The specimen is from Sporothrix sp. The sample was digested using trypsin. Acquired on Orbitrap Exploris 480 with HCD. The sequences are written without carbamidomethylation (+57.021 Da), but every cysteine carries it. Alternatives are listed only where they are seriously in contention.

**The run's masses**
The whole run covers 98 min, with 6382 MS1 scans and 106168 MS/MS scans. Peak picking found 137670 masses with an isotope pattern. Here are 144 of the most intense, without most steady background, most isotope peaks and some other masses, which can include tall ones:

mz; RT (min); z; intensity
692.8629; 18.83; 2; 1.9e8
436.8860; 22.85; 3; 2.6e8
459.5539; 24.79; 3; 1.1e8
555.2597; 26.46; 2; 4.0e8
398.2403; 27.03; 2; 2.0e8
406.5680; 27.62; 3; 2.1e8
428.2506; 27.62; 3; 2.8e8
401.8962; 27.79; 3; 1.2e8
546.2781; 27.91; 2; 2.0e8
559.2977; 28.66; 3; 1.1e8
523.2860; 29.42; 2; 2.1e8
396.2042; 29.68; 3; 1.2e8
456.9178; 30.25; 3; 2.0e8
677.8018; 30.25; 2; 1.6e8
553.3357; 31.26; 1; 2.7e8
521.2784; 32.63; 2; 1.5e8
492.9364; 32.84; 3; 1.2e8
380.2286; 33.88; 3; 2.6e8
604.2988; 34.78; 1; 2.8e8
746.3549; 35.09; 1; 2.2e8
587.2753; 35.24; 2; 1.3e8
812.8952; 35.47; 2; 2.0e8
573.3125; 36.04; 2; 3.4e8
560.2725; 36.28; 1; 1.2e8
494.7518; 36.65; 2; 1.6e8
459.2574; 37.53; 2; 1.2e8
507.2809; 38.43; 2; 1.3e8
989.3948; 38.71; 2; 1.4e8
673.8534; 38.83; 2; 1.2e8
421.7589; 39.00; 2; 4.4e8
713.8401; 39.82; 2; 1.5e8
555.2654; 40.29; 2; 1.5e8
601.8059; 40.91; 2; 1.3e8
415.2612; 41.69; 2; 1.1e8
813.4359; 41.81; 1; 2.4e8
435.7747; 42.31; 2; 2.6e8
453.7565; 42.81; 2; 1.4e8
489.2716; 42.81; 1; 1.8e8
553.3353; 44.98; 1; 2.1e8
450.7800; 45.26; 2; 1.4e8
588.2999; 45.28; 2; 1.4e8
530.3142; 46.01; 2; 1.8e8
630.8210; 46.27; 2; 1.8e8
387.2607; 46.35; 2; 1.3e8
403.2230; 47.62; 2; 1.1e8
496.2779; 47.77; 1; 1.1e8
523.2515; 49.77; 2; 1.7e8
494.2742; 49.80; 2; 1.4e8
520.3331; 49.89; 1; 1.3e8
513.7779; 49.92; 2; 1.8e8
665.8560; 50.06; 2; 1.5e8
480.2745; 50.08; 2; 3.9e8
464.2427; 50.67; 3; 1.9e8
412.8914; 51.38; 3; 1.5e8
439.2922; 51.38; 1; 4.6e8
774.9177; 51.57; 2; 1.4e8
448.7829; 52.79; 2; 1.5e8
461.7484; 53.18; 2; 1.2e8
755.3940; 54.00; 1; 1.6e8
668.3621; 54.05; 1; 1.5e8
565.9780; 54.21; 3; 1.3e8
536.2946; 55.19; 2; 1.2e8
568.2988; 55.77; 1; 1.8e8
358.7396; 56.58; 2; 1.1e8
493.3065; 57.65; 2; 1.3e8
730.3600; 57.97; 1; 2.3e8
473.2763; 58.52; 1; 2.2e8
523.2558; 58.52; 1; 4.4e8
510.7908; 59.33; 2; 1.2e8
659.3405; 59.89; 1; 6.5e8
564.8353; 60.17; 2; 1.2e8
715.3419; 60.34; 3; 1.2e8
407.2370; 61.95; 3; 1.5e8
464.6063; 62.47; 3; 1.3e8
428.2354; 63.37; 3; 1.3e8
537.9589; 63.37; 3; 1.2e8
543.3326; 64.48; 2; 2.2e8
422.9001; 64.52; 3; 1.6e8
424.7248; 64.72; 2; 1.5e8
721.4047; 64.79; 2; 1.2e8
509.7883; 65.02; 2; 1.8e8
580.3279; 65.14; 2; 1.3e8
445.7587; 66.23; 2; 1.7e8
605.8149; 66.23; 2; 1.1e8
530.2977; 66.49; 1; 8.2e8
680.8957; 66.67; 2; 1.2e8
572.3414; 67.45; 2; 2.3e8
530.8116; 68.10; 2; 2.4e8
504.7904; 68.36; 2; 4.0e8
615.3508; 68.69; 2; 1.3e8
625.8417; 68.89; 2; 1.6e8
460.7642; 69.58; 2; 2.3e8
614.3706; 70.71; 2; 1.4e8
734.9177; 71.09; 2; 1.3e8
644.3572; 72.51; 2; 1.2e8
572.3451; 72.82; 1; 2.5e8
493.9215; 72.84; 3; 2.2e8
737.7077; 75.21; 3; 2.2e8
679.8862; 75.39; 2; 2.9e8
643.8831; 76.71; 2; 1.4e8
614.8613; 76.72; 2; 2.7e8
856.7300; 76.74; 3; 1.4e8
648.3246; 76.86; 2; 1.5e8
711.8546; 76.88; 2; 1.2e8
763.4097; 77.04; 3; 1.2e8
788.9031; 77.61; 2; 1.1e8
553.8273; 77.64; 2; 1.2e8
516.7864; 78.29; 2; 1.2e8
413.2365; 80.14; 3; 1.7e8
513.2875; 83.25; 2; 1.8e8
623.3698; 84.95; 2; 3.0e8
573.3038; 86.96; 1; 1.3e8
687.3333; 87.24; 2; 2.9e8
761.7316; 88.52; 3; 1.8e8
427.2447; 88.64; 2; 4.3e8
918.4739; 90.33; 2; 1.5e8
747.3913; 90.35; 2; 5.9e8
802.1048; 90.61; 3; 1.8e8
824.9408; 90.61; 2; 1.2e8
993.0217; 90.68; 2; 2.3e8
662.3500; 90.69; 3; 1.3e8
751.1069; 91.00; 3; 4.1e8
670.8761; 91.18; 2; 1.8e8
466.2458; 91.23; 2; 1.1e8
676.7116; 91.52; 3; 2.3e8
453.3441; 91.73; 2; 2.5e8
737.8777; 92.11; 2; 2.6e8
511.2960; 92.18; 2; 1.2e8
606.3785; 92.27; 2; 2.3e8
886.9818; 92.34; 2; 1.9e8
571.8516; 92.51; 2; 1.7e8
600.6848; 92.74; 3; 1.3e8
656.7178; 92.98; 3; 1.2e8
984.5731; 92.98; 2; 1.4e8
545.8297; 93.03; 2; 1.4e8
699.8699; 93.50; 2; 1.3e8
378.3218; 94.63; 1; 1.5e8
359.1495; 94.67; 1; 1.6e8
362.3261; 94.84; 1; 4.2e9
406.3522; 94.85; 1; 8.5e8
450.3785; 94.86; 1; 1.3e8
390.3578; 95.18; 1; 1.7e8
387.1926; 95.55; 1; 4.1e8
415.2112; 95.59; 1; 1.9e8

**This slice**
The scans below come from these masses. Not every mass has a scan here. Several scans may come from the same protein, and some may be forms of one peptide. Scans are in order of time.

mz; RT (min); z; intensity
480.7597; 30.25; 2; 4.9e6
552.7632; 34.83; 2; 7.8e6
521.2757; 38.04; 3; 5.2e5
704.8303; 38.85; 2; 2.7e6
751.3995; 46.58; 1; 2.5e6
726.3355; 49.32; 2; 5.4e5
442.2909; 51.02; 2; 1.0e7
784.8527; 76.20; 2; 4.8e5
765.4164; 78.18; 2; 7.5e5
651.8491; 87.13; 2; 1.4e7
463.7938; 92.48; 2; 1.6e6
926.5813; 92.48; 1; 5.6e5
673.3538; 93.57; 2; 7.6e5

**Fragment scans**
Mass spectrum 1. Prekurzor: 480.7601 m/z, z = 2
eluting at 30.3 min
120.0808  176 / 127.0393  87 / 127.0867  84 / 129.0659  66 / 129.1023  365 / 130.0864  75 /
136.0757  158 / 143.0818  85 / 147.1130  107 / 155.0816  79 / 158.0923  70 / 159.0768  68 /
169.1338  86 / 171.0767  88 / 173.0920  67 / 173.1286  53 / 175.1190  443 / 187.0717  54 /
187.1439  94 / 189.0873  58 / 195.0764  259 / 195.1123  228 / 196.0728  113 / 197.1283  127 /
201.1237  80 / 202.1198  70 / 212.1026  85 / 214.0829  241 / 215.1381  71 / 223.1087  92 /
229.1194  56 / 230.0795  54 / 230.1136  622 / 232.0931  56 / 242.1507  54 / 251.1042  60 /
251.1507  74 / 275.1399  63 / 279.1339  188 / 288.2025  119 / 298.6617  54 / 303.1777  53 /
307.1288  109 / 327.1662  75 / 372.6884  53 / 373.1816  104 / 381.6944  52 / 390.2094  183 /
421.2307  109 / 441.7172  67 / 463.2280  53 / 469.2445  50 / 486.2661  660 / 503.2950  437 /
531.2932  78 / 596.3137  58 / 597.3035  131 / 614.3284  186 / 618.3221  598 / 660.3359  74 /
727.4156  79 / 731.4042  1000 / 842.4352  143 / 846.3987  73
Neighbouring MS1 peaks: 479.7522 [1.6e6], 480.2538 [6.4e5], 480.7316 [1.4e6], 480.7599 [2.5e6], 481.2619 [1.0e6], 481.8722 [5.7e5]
Interpreted peaks:
731.4042,y6
486.2661,y4-NH3
230.1136,b2
618.3221,y5
175.1190,y1
503.2950,y4
390.2094,y3
842.4352,y7-NH3
421.2307,y7-H2O++
373.1816,y3-NH3
212.1026,b2-H2O
201.1237,internal-LS
158.0923,y1-NH3
202.1198,a2
229.1194,internal-ID
242.1507,internal-QI
303.1777,y2
173.1286,internal-LS-CO
First choice: TQIDLSQR (0.99)

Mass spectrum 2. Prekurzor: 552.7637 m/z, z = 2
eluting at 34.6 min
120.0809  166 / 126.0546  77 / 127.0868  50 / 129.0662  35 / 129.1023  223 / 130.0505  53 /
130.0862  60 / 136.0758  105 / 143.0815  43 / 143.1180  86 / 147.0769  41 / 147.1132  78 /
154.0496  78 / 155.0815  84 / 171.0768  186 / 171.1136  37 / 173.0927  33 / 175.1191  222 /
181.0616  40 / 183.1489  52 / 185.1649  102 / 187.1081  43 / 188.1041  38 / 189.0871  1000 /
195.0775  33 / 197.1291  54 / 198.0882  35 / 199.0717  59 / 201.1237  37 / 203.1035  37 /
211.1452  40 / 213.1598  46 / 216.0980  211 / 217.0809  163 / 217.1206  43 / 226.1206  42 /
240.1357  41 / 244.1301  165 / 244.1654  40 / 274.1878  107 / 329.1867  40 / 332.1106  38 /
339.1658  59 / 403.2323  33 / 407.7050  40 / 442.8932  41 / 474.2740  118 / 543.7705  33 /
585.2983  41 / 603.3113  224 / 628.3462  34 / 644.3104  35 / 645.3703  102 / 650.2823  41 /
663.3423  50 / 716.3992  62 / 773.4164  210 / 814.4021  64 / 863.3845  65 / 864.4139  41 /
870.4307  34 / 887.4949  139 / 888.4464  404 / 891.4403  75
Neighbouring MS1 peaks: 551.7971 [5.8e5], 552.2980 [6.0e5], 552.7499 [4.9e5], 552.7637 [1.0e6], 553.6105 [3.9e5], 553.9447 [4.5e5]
Interpreted peaks:
189.0871,a2
888.4464,y8
603.3113,y5
175.1191,y1
773.4164,y7
217.0809,b2
474.2740,y4
274.1878,y2
143.1180,internal-GL-CO
716.3992,y6
199.0717,b2-H2O
585.2983,y5-H2O
332.1106,b3
171.1136,internal-GL
870.4307,y8-H2O
403.2323,y3
First choice: SEDGLEAEVR (0.99)

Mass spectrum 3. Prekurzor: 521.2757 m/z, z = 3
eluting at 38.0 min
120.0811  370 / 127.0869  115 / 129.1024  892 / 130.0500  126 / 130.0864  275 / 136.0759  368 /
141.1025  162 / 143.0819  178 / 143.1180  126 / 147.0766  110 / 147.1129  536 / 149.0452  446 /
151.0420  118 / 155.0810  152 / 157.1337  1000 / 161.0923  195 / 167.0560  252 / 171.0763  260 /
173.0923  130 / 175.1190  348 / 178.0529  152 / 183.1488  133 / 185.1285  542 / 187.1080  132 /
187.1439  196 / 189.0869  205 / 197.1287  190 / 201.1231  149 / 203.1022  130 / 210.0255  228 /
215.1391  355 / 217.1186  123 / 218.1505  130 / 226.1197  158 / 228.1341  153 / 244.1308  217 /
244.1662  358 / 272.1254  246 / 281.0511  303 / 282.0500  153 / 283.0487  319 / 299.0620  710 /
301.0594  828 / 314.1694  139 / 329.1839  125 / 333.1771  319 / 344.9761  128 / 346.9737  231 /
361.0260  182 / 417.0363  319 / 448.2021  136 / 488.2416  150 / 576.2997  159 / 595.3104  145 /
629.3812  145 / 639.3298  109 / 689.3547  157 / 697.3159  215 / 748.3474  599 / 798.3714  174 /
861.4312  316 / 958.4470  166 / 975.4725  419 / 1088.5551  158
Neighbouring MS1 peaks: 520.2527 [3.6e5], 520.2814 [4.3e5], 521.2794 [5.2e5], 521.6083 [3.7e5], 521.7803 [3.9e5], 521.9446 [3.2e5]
Interpreted peaks: -
First choice: not identified

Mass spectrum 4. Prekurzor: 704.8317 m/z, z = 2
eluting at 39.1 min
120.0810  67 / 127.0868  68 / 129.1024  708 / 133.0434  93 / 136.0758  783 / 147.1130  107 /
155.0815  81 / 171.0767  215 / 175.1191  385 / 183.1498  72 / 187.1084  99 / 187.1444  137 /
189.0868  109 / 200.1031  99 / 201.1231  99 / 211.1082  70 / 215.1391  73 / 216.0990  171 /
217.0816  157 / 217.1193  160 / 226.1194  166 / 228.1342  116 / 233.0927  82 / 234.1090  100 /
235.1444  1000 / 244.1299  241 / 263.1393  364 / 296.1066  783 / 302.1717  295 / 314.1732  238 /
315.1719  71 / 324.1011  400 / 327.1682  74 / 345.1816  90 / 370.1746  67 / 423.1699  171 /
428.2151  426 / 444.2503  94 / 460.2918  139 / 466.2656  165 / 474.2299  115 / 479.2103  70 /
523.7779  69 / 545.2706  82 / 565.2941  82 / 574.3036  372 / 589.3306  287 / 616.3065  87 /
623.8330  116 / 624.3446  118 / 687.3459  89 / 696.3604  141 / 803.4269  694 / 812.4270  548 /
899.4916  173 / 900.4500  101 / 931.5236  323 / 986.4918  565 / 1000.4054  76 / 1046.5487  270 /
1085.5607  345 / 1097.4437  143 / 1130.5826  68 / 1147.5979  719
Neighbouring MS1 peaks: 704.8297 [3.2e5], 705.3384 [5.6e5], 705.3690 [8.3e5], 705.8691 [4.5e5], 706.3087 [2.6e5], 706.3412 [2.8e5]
Interpreted peaks:
136.0758,imm. Y
296.1066,a2
986.4918,y10
812.4270,y8
324.1011,b2
175.1191,y1
1085.5607,y11
423.1699,b3
474.2299,y4
133.0434,a1
616.3065,y6
545.2706,y5
327.1682,internal-AASP
370.1746,y3-NH3
First choice: CYVSSPVAASPDR (0.99)

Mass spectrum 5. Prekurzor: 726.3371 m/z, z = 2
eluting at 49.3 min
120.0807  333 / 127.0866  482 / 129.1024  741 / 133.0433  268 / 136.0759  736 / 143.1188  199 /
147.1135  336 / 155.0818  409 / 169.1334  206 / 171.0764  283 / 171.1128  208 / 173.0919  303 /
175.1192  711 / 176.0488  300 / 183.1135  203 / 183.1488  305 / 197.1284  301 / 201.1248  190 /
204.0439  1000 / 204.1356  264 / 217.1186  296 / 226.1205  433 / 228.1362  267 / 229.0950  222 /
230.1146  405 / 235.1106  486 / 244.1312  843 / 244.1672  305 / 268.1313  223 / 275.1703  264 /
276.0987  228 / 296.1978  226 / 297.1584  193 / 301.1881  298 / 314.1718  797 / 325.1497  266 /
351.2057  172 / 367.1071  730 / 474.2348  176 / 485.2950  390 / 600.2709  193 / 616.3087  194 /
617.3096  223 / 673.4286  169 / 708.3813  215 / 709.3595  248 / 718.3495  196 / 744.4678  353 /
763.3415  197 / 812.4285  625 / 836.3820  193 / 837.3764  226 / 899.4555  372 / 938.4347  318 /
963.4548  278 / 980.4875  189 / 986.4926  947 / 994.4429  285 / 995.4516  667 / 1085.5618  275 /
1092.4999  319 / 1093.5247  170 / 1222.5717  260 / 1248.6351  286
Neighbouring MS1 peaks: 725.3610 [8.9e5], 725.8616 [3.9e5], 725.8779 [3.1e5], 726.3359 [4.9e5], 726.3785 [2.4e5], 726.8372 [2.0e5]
Compared with scan 4, this peptide measures about 43.01 Da heavier. Shared peaks include that scan's y1, y4, y6, y8, y10 and y11. Shifted by that mass: scan 4's b2 to 367.1071.
Interpreted peaks:
204.0439,b1
986.4926,y10
136.0759,imm. Y
367.1071,b2
175.1192,y1
812.4285,y8
230.1146,internal-AAS
899.4555,y9
176.0488,a1
1248.6351,y12
1085.5618,y11
133.0433,imm. C(cam)
616.3087,y6
474.2348,y4
First choice: (+43.01)-CYVSSPVAASPDR (0.90)

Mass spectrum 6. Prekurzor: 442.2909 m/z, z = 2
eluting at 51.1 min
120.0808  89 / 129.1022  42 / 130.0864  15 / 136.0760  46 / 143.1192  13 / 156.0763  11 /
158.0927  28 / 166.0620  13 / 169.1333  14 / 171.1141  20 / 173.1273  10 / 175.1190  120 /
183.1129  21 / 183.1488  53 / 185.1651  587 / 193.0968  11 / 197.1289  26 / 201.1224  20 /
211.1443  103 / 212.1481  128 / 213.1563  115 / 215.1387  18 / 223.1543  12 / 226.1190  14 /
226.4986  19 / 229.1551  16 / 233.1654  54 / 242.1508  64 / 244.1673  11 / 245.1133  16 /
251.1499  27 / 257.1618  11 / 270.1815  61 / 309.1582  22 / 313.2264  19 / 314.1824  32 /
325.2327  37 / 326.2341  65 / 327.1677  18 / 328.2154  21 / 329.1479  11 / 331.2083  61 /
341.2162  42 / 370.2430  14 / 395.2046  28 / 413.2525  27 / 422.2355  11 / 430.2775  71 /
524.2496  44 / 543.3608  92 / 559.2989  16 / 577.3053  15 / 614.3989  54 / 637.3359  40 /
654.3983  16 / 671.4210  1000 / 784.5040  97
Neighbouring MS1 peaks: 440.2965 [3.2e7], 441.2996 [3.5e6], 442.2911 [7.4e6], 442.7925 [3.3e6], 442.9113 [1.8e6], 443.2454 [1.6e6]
Interpreted peaks:
671.4210,y7
185.1651,a2
175.1190,y1
784.5040,y8
543.3608,y5
430.2775,y4
242.1508,internal-IGA
331.2083,y3
270.1815,b3
614.3989,y6
341.2162,b4
314.1824,y3-NH3
158.0927,y1-NH3
413.2525,y4-NH3
171.1141,internal-IG
654.3983,y7-NH3
143.1192,internal-IG-CO
257.1618,y2-NH3
First choice: VIGALVGVR (0.99)

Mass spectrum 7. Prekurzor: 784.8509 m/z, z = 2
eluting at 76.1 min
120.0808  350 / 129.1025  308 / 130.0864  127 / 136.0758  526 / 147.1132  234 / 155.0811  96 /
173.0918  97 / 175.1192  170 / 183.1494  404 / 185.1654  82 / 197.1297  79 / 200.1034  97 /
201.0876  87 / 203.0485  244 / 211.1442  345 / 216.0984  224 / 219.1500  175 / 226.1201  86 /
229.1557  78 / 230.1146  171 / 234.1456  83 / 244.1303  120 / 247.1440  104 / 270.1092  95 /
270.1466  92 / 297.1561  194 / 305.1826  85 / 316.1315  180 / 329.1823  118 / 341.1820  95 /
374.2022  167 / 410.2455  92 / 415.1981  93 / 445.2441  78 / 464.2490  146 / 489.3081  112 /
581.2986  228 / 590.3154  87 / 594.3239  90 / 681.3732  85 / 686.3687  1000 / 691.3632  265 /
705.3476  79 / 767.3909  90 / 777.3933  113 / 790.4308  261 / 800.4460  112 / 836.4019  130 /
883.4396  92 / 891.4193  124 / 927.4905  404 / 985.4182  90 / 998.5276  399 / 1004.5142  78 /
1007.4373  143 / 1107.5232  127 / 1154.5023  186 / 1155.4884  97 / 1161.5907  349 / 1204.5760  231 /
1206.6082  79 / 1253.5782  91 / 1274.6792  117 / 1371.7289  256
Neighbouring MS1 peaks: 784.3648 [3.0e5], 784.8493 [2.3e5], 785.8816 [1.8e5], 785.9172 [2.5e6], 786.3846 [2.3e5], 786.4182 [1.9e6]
Interpreted peaks:
120.0808,imm. F
203.0485,b1
1154.5023,y9
316.1315,b2
175.1192,y1
1007.4373,y8
415.1981,b3
1253.5782,y10
First choice: (+42.01)-CIVFTCGEHTFR (0.40)

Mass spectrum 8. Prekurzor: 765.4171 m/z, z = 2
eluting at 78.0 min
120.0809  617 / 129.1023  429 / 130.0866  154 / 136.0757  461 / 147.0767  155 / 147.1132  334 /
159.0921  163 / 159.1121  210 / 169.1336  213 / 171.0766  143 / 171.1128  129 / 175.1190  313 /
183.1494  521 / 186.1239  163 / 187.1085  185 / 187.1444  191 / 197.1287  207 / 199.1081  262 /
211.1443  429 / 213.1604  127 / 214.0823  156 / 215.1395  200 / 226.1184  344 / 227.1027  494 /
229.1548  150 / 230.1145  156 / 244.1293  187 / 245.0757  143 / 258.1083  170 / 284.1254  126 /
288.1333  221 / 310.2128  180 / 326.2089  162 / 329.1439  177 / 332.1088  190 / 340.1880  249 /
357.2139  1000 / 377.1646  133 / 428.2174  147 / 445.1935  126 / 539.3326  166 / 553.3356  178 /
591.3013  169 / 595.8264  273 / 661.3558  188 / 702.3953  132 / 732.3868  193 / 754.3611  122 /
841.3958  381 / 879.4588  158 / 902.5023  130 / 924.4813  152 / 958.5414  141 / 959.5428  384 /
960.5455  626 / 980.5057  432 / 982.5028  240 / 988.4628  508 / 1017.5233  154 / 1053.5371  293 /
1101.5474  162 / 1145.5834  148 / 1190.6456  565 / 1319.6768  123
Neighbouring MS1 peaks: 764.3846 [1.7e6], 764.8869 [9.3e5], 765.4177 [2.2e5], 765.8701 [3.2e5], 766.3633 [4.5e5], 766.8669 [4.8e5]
Interpreted peaks:
120.0809,imm. F
1190.6456,y11
183.1494,a2
980.5057,y9
129.1023,y1-H2O
211.1443,b2
147.1132,y1
595.8264,y11++
340.1880,b3
732.3868,y7
661.3558,y6
879.4588,y8
130.0866,y1-NH3
1319.6768,y12
First choice: IPEPLTFANTGELK (0.99)

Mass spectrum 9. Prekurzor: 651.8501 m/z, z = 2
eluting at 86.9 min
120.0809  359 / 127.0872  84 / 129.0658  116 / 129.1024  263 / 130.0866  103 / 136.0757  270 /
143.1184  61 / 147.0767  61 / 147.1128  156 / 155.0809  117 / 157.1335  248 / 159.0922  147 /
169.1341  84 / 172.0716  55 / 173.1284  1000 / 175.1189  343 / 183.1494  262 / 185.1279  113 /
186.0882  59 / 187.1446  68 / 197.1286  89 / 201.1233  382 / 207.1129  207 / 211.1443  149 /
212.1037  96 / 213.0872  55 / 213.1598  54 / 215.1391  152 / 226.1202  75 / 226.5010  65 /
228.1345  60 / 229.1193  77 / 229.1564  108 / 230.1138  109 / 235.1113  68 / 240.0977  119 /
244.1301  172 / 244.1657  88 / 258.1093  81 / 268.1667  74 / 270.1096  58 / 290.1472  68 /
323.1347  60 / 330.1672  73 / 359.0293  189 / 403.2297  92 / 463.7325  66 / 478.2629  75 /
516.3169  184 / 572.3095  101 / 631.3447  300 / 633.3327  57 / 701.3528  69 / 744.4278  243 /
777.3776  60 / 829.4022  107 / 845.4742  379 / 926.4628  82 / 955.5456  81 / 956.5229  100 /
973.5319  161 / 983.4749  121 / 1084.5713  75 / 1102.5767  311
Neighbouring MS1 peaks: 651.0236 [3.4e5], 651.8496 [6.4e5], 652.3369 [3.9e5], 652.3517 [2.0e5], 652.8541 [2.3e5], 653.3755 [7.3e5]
Interpreted peaks:
173.1284,a2
201.1233,b2
845.4742,y7
175.1189,y1
1102.5767,y9
631.3447,y5
744.4278,y6
516.3169,y4
973.5319,y8
215.1391,internal-TL
240.0977,internal-EQ-H2O
230.1138,internal-QT
212.1037,internal-QT-H2O
403.2297,y3
197.1286,internal-TL-H2O
258.1093,internal-EQ
229.1193,internal-LD
478.2629,y8-H2O++
1084.5713,y9-H2O
330.1672,b3
290.1472,y2
187.1446,internal-TL-CO
First choice: SIEQTLDLLDR (0.99)

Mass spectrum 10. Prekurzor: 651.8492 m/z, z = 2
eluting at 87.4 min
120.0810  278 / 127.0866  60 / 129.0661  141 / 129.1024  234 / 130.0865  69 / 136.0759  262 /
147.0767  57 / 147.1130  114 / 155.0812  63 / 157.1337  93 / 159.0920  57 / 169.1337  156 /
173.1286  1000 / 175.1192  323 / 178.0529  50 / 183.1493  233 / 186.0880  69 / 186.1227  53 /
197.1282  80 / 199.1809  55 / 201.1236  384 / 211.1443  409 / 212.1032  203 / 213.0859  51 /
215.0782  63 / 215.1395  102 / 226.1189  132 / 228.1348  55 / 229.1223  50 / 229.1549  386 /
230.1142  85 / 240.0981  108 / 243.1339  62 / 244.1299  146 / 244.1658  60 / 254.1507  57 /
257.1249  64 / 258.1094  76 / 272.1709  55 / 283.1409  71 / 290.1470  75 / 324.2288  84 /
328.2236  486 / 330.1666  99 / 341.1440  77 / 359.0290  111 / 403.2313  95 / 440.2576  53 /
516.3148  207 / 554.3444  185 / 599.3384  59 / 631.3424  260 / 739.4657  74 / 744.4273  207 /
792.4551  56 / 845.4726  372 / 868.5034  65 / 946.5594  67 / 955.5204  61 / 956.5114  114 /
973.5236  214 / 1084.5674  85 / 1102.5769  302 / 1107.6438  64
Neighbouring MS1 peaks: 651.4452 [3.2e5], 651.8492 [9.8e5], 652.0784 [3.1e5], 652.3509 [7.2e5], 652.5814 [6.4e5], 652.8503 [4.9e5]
Same precursor as scan 9. Recurring here: that scan's y1, y2, y3, y4, y5, y6, y7 and y9.
Interpreted peaks:
173.1286,a2
201.1236,b2
845.4726,y7
175.1192,y1
1102.5769,y9
631.3424,y5
516.3148,y4
744.4273,y6
212.1032,internal-QT-H2O
956.5114,y8-NH3
240.0981,internal-EQ-H2O
215.1395,internal-TL
330.1666,b3
403.2313,y3
1084.5674,y9-H2O
230.1142,internal-QT
197.1282,internal-TL-H2O
258.1094,internal-EQ
290.1470,y2
243.1339,internal-IE
955.5204,y8-H2O
First choice: SIEQTLDLLDR (0.99)

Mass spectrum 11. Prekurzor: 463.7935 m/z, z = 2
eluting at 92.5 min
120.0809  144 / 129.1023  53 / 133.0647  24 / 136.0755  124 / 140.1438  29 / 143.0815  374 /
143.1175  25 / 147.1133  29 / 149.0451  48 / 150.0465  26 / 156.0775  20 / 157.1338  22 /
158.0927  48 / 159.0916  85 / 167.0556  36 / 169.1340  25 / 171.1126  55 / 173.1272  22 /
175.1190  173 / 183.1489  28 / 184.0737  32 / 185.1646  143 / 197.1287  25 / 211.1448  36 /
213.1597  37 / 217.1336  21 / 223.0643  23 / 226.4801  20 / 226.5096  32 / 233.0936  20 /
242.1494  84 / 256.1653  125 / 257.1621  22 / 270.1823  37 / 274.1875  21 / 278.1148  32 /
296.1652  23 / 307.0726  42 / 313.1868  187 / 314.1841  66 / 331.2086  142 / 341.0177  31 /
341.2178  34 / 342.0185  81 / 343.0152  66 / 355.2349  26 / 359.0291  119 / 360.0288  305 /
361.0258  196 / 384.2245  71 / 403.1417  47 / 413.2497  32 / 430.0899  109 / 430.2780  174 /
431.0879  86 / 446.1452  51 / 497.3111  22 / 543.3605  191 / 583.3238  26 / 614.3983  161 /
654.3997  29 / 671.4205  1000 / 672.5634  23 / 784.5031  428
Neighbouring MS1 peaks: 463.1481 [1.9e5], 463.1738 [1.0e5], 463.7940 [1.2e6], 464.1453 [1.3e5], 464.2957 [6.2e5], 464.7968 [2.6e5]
Compared with scan 6, this peptide measures about 43.01 Da heavier. Recurring here: that scan's y1, y3, y4, y5, y6, y7 and y8. Shifted by that mass: that scan's b3 to 313.1868, b4 to 384.2245.
Interpreted peaks:
671.4205,y7
784.5031,y8
143.0815,b1
543.3605,y5
313.1868,b3
430.2780,y4
175.1190,y1
614.3983,y6
185.1646,internal-LV-CO
331.2086,y3
256.1653,b2
242.1494,internal-IGA
384.2245,b4
314.1841,y3-NH3
171.1126,internal-IG
158.0927,y1-NH3
213.1597,internal-LV
270.1823,internal-LVG
341.2178,internal-GALV
413.2497,y4-NH3
654.3997,y7-NH3
355.2349,internal-IGAL
143.1175,internal-IG-CO
257.1621,y2-NH3
497.3111,b5
274.1875,y2
First choice: (+43.01)-VIGALVGVR (0.90)

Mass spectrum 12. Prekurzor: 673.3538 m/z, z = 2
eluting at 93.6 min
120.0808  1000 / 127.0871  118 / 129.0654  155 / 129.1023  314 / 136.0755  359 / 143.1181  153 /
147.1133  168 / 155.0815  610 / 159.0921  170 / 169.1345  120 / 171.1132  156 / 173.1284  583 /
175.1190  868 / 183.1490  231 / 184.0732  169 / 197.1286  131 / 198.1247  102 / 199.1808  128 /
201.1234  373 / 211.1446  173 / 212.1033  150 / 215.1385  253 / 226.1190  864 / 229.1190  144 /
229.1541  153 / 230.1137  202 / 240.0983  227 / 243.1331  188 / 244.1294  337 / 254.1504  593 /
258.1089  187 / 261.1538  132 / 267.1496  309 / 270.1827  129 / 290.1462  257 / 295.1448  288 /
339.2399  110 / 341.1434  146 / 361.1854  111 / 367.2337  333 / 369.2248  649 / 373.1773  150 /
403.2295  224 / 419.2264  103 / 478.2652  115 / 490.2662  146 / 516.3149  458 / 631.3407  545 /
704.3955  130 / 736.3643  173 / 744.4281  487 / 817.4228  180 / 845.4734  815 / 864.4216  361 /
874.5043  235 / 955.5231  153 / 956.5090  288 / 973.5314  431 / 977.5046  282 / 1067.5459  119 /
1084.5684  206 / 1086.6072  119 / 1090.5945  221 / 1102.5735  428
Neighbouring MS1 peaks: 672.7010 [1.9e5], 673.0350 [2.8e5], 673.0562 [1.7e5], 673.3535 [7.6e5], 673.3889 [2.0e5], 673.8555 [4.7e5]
Compared with scan 9, the neutral mass is about 43.01 Da heavier. Recurring here: that scan's y2, y3, y4, y5, y6, y7, y8 and y9. Moved by the same mass: scan 9's b2 to 244.1294.
Interpreted peaks:
175.1190,y1
226.1190,b2-H2O
845.4734,y7
631.3407,y5
744.4281,y6
516.3149,y4
973.5314,y8
1102.5735,y9
244.1294,b2
956.5090,y8-NH3
290.1462,y2
403.2295,y3
1084.5684,y9-H2O
955.5231,y8-H2O
478.2652,y8-H2O++
First choice: (+43.01)-SIEQTLDLLDR (0.85)

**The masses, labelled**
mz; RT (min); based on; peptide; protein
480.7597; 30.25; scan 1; TQIDLSQR; Eukaryotic translation initiation factor 3 subunit F (A0ABP0ARW3)
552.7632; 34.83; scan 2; SEDGLEAEVR; Eukaryotic translation initiation factor 3 subunit F (A0ABP0ARW3)
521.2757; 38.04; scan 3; not assigned; -
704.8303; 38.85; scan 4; CYVSSPVAASPDR; Eukaryotic translation initiation factor 3 subunit F (A0ABP0ARW3)
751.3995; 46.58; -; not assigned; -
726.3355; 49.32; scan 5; (+43.01)-CYVSSPVAASPDR; Eukaryotic translation initiation factor 3 subunit F (A0ABP0ARW3)
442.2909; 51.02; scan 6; VIGALVGVR; Eukaryotic translation initiation factor 3 subunit F (A0ABP0ARW3)
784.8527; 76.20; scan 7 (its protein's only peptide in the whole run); (+42.01)-CIVFTCGEHTFR (only a guess); RNA-binding RNA processing protein rpp1 (A0ABP0CY53), if the peptide is right (rests on one peptide)
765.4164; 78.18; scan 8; IPEPLTFANTGELK; STAS domain-containing protein (A0ABP0DDJ6)
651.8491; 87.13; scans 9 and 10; SIEQTLDLLDR; Eukaryotic translation initiation factor 3 subunit F (A0ABP0ARW3)
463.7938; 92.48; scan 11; (+43.01)-VIGALVGVR; Eukaryotic translation initiation factor 3 subunit F (A0ABP0ARW3)
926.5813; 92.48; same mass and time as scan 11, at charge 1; (+43.01)-VIGALVGVR; Eukaryotic translation initiation factor 3 subunit F (A0ABP0ARW3)
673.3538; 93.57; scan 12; (+43.01)-SIEQTLDLLDR; Eukaryotic translation initiation factor 3 subunit F (A0ABP0ARW3)

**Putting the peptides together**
- Scans 1, 2, 4, 5, 6, 9, 10, 11 and 12: 5 peptides of Eukaryotic translation initiation factor 3 subunit F (SEUCBS140593_000672, A0ABP0ARW3, Sporothrix eucalyptigena). These scans cover residues 59-77, 164-176, 229-239 and 300-307 of its 376 residues.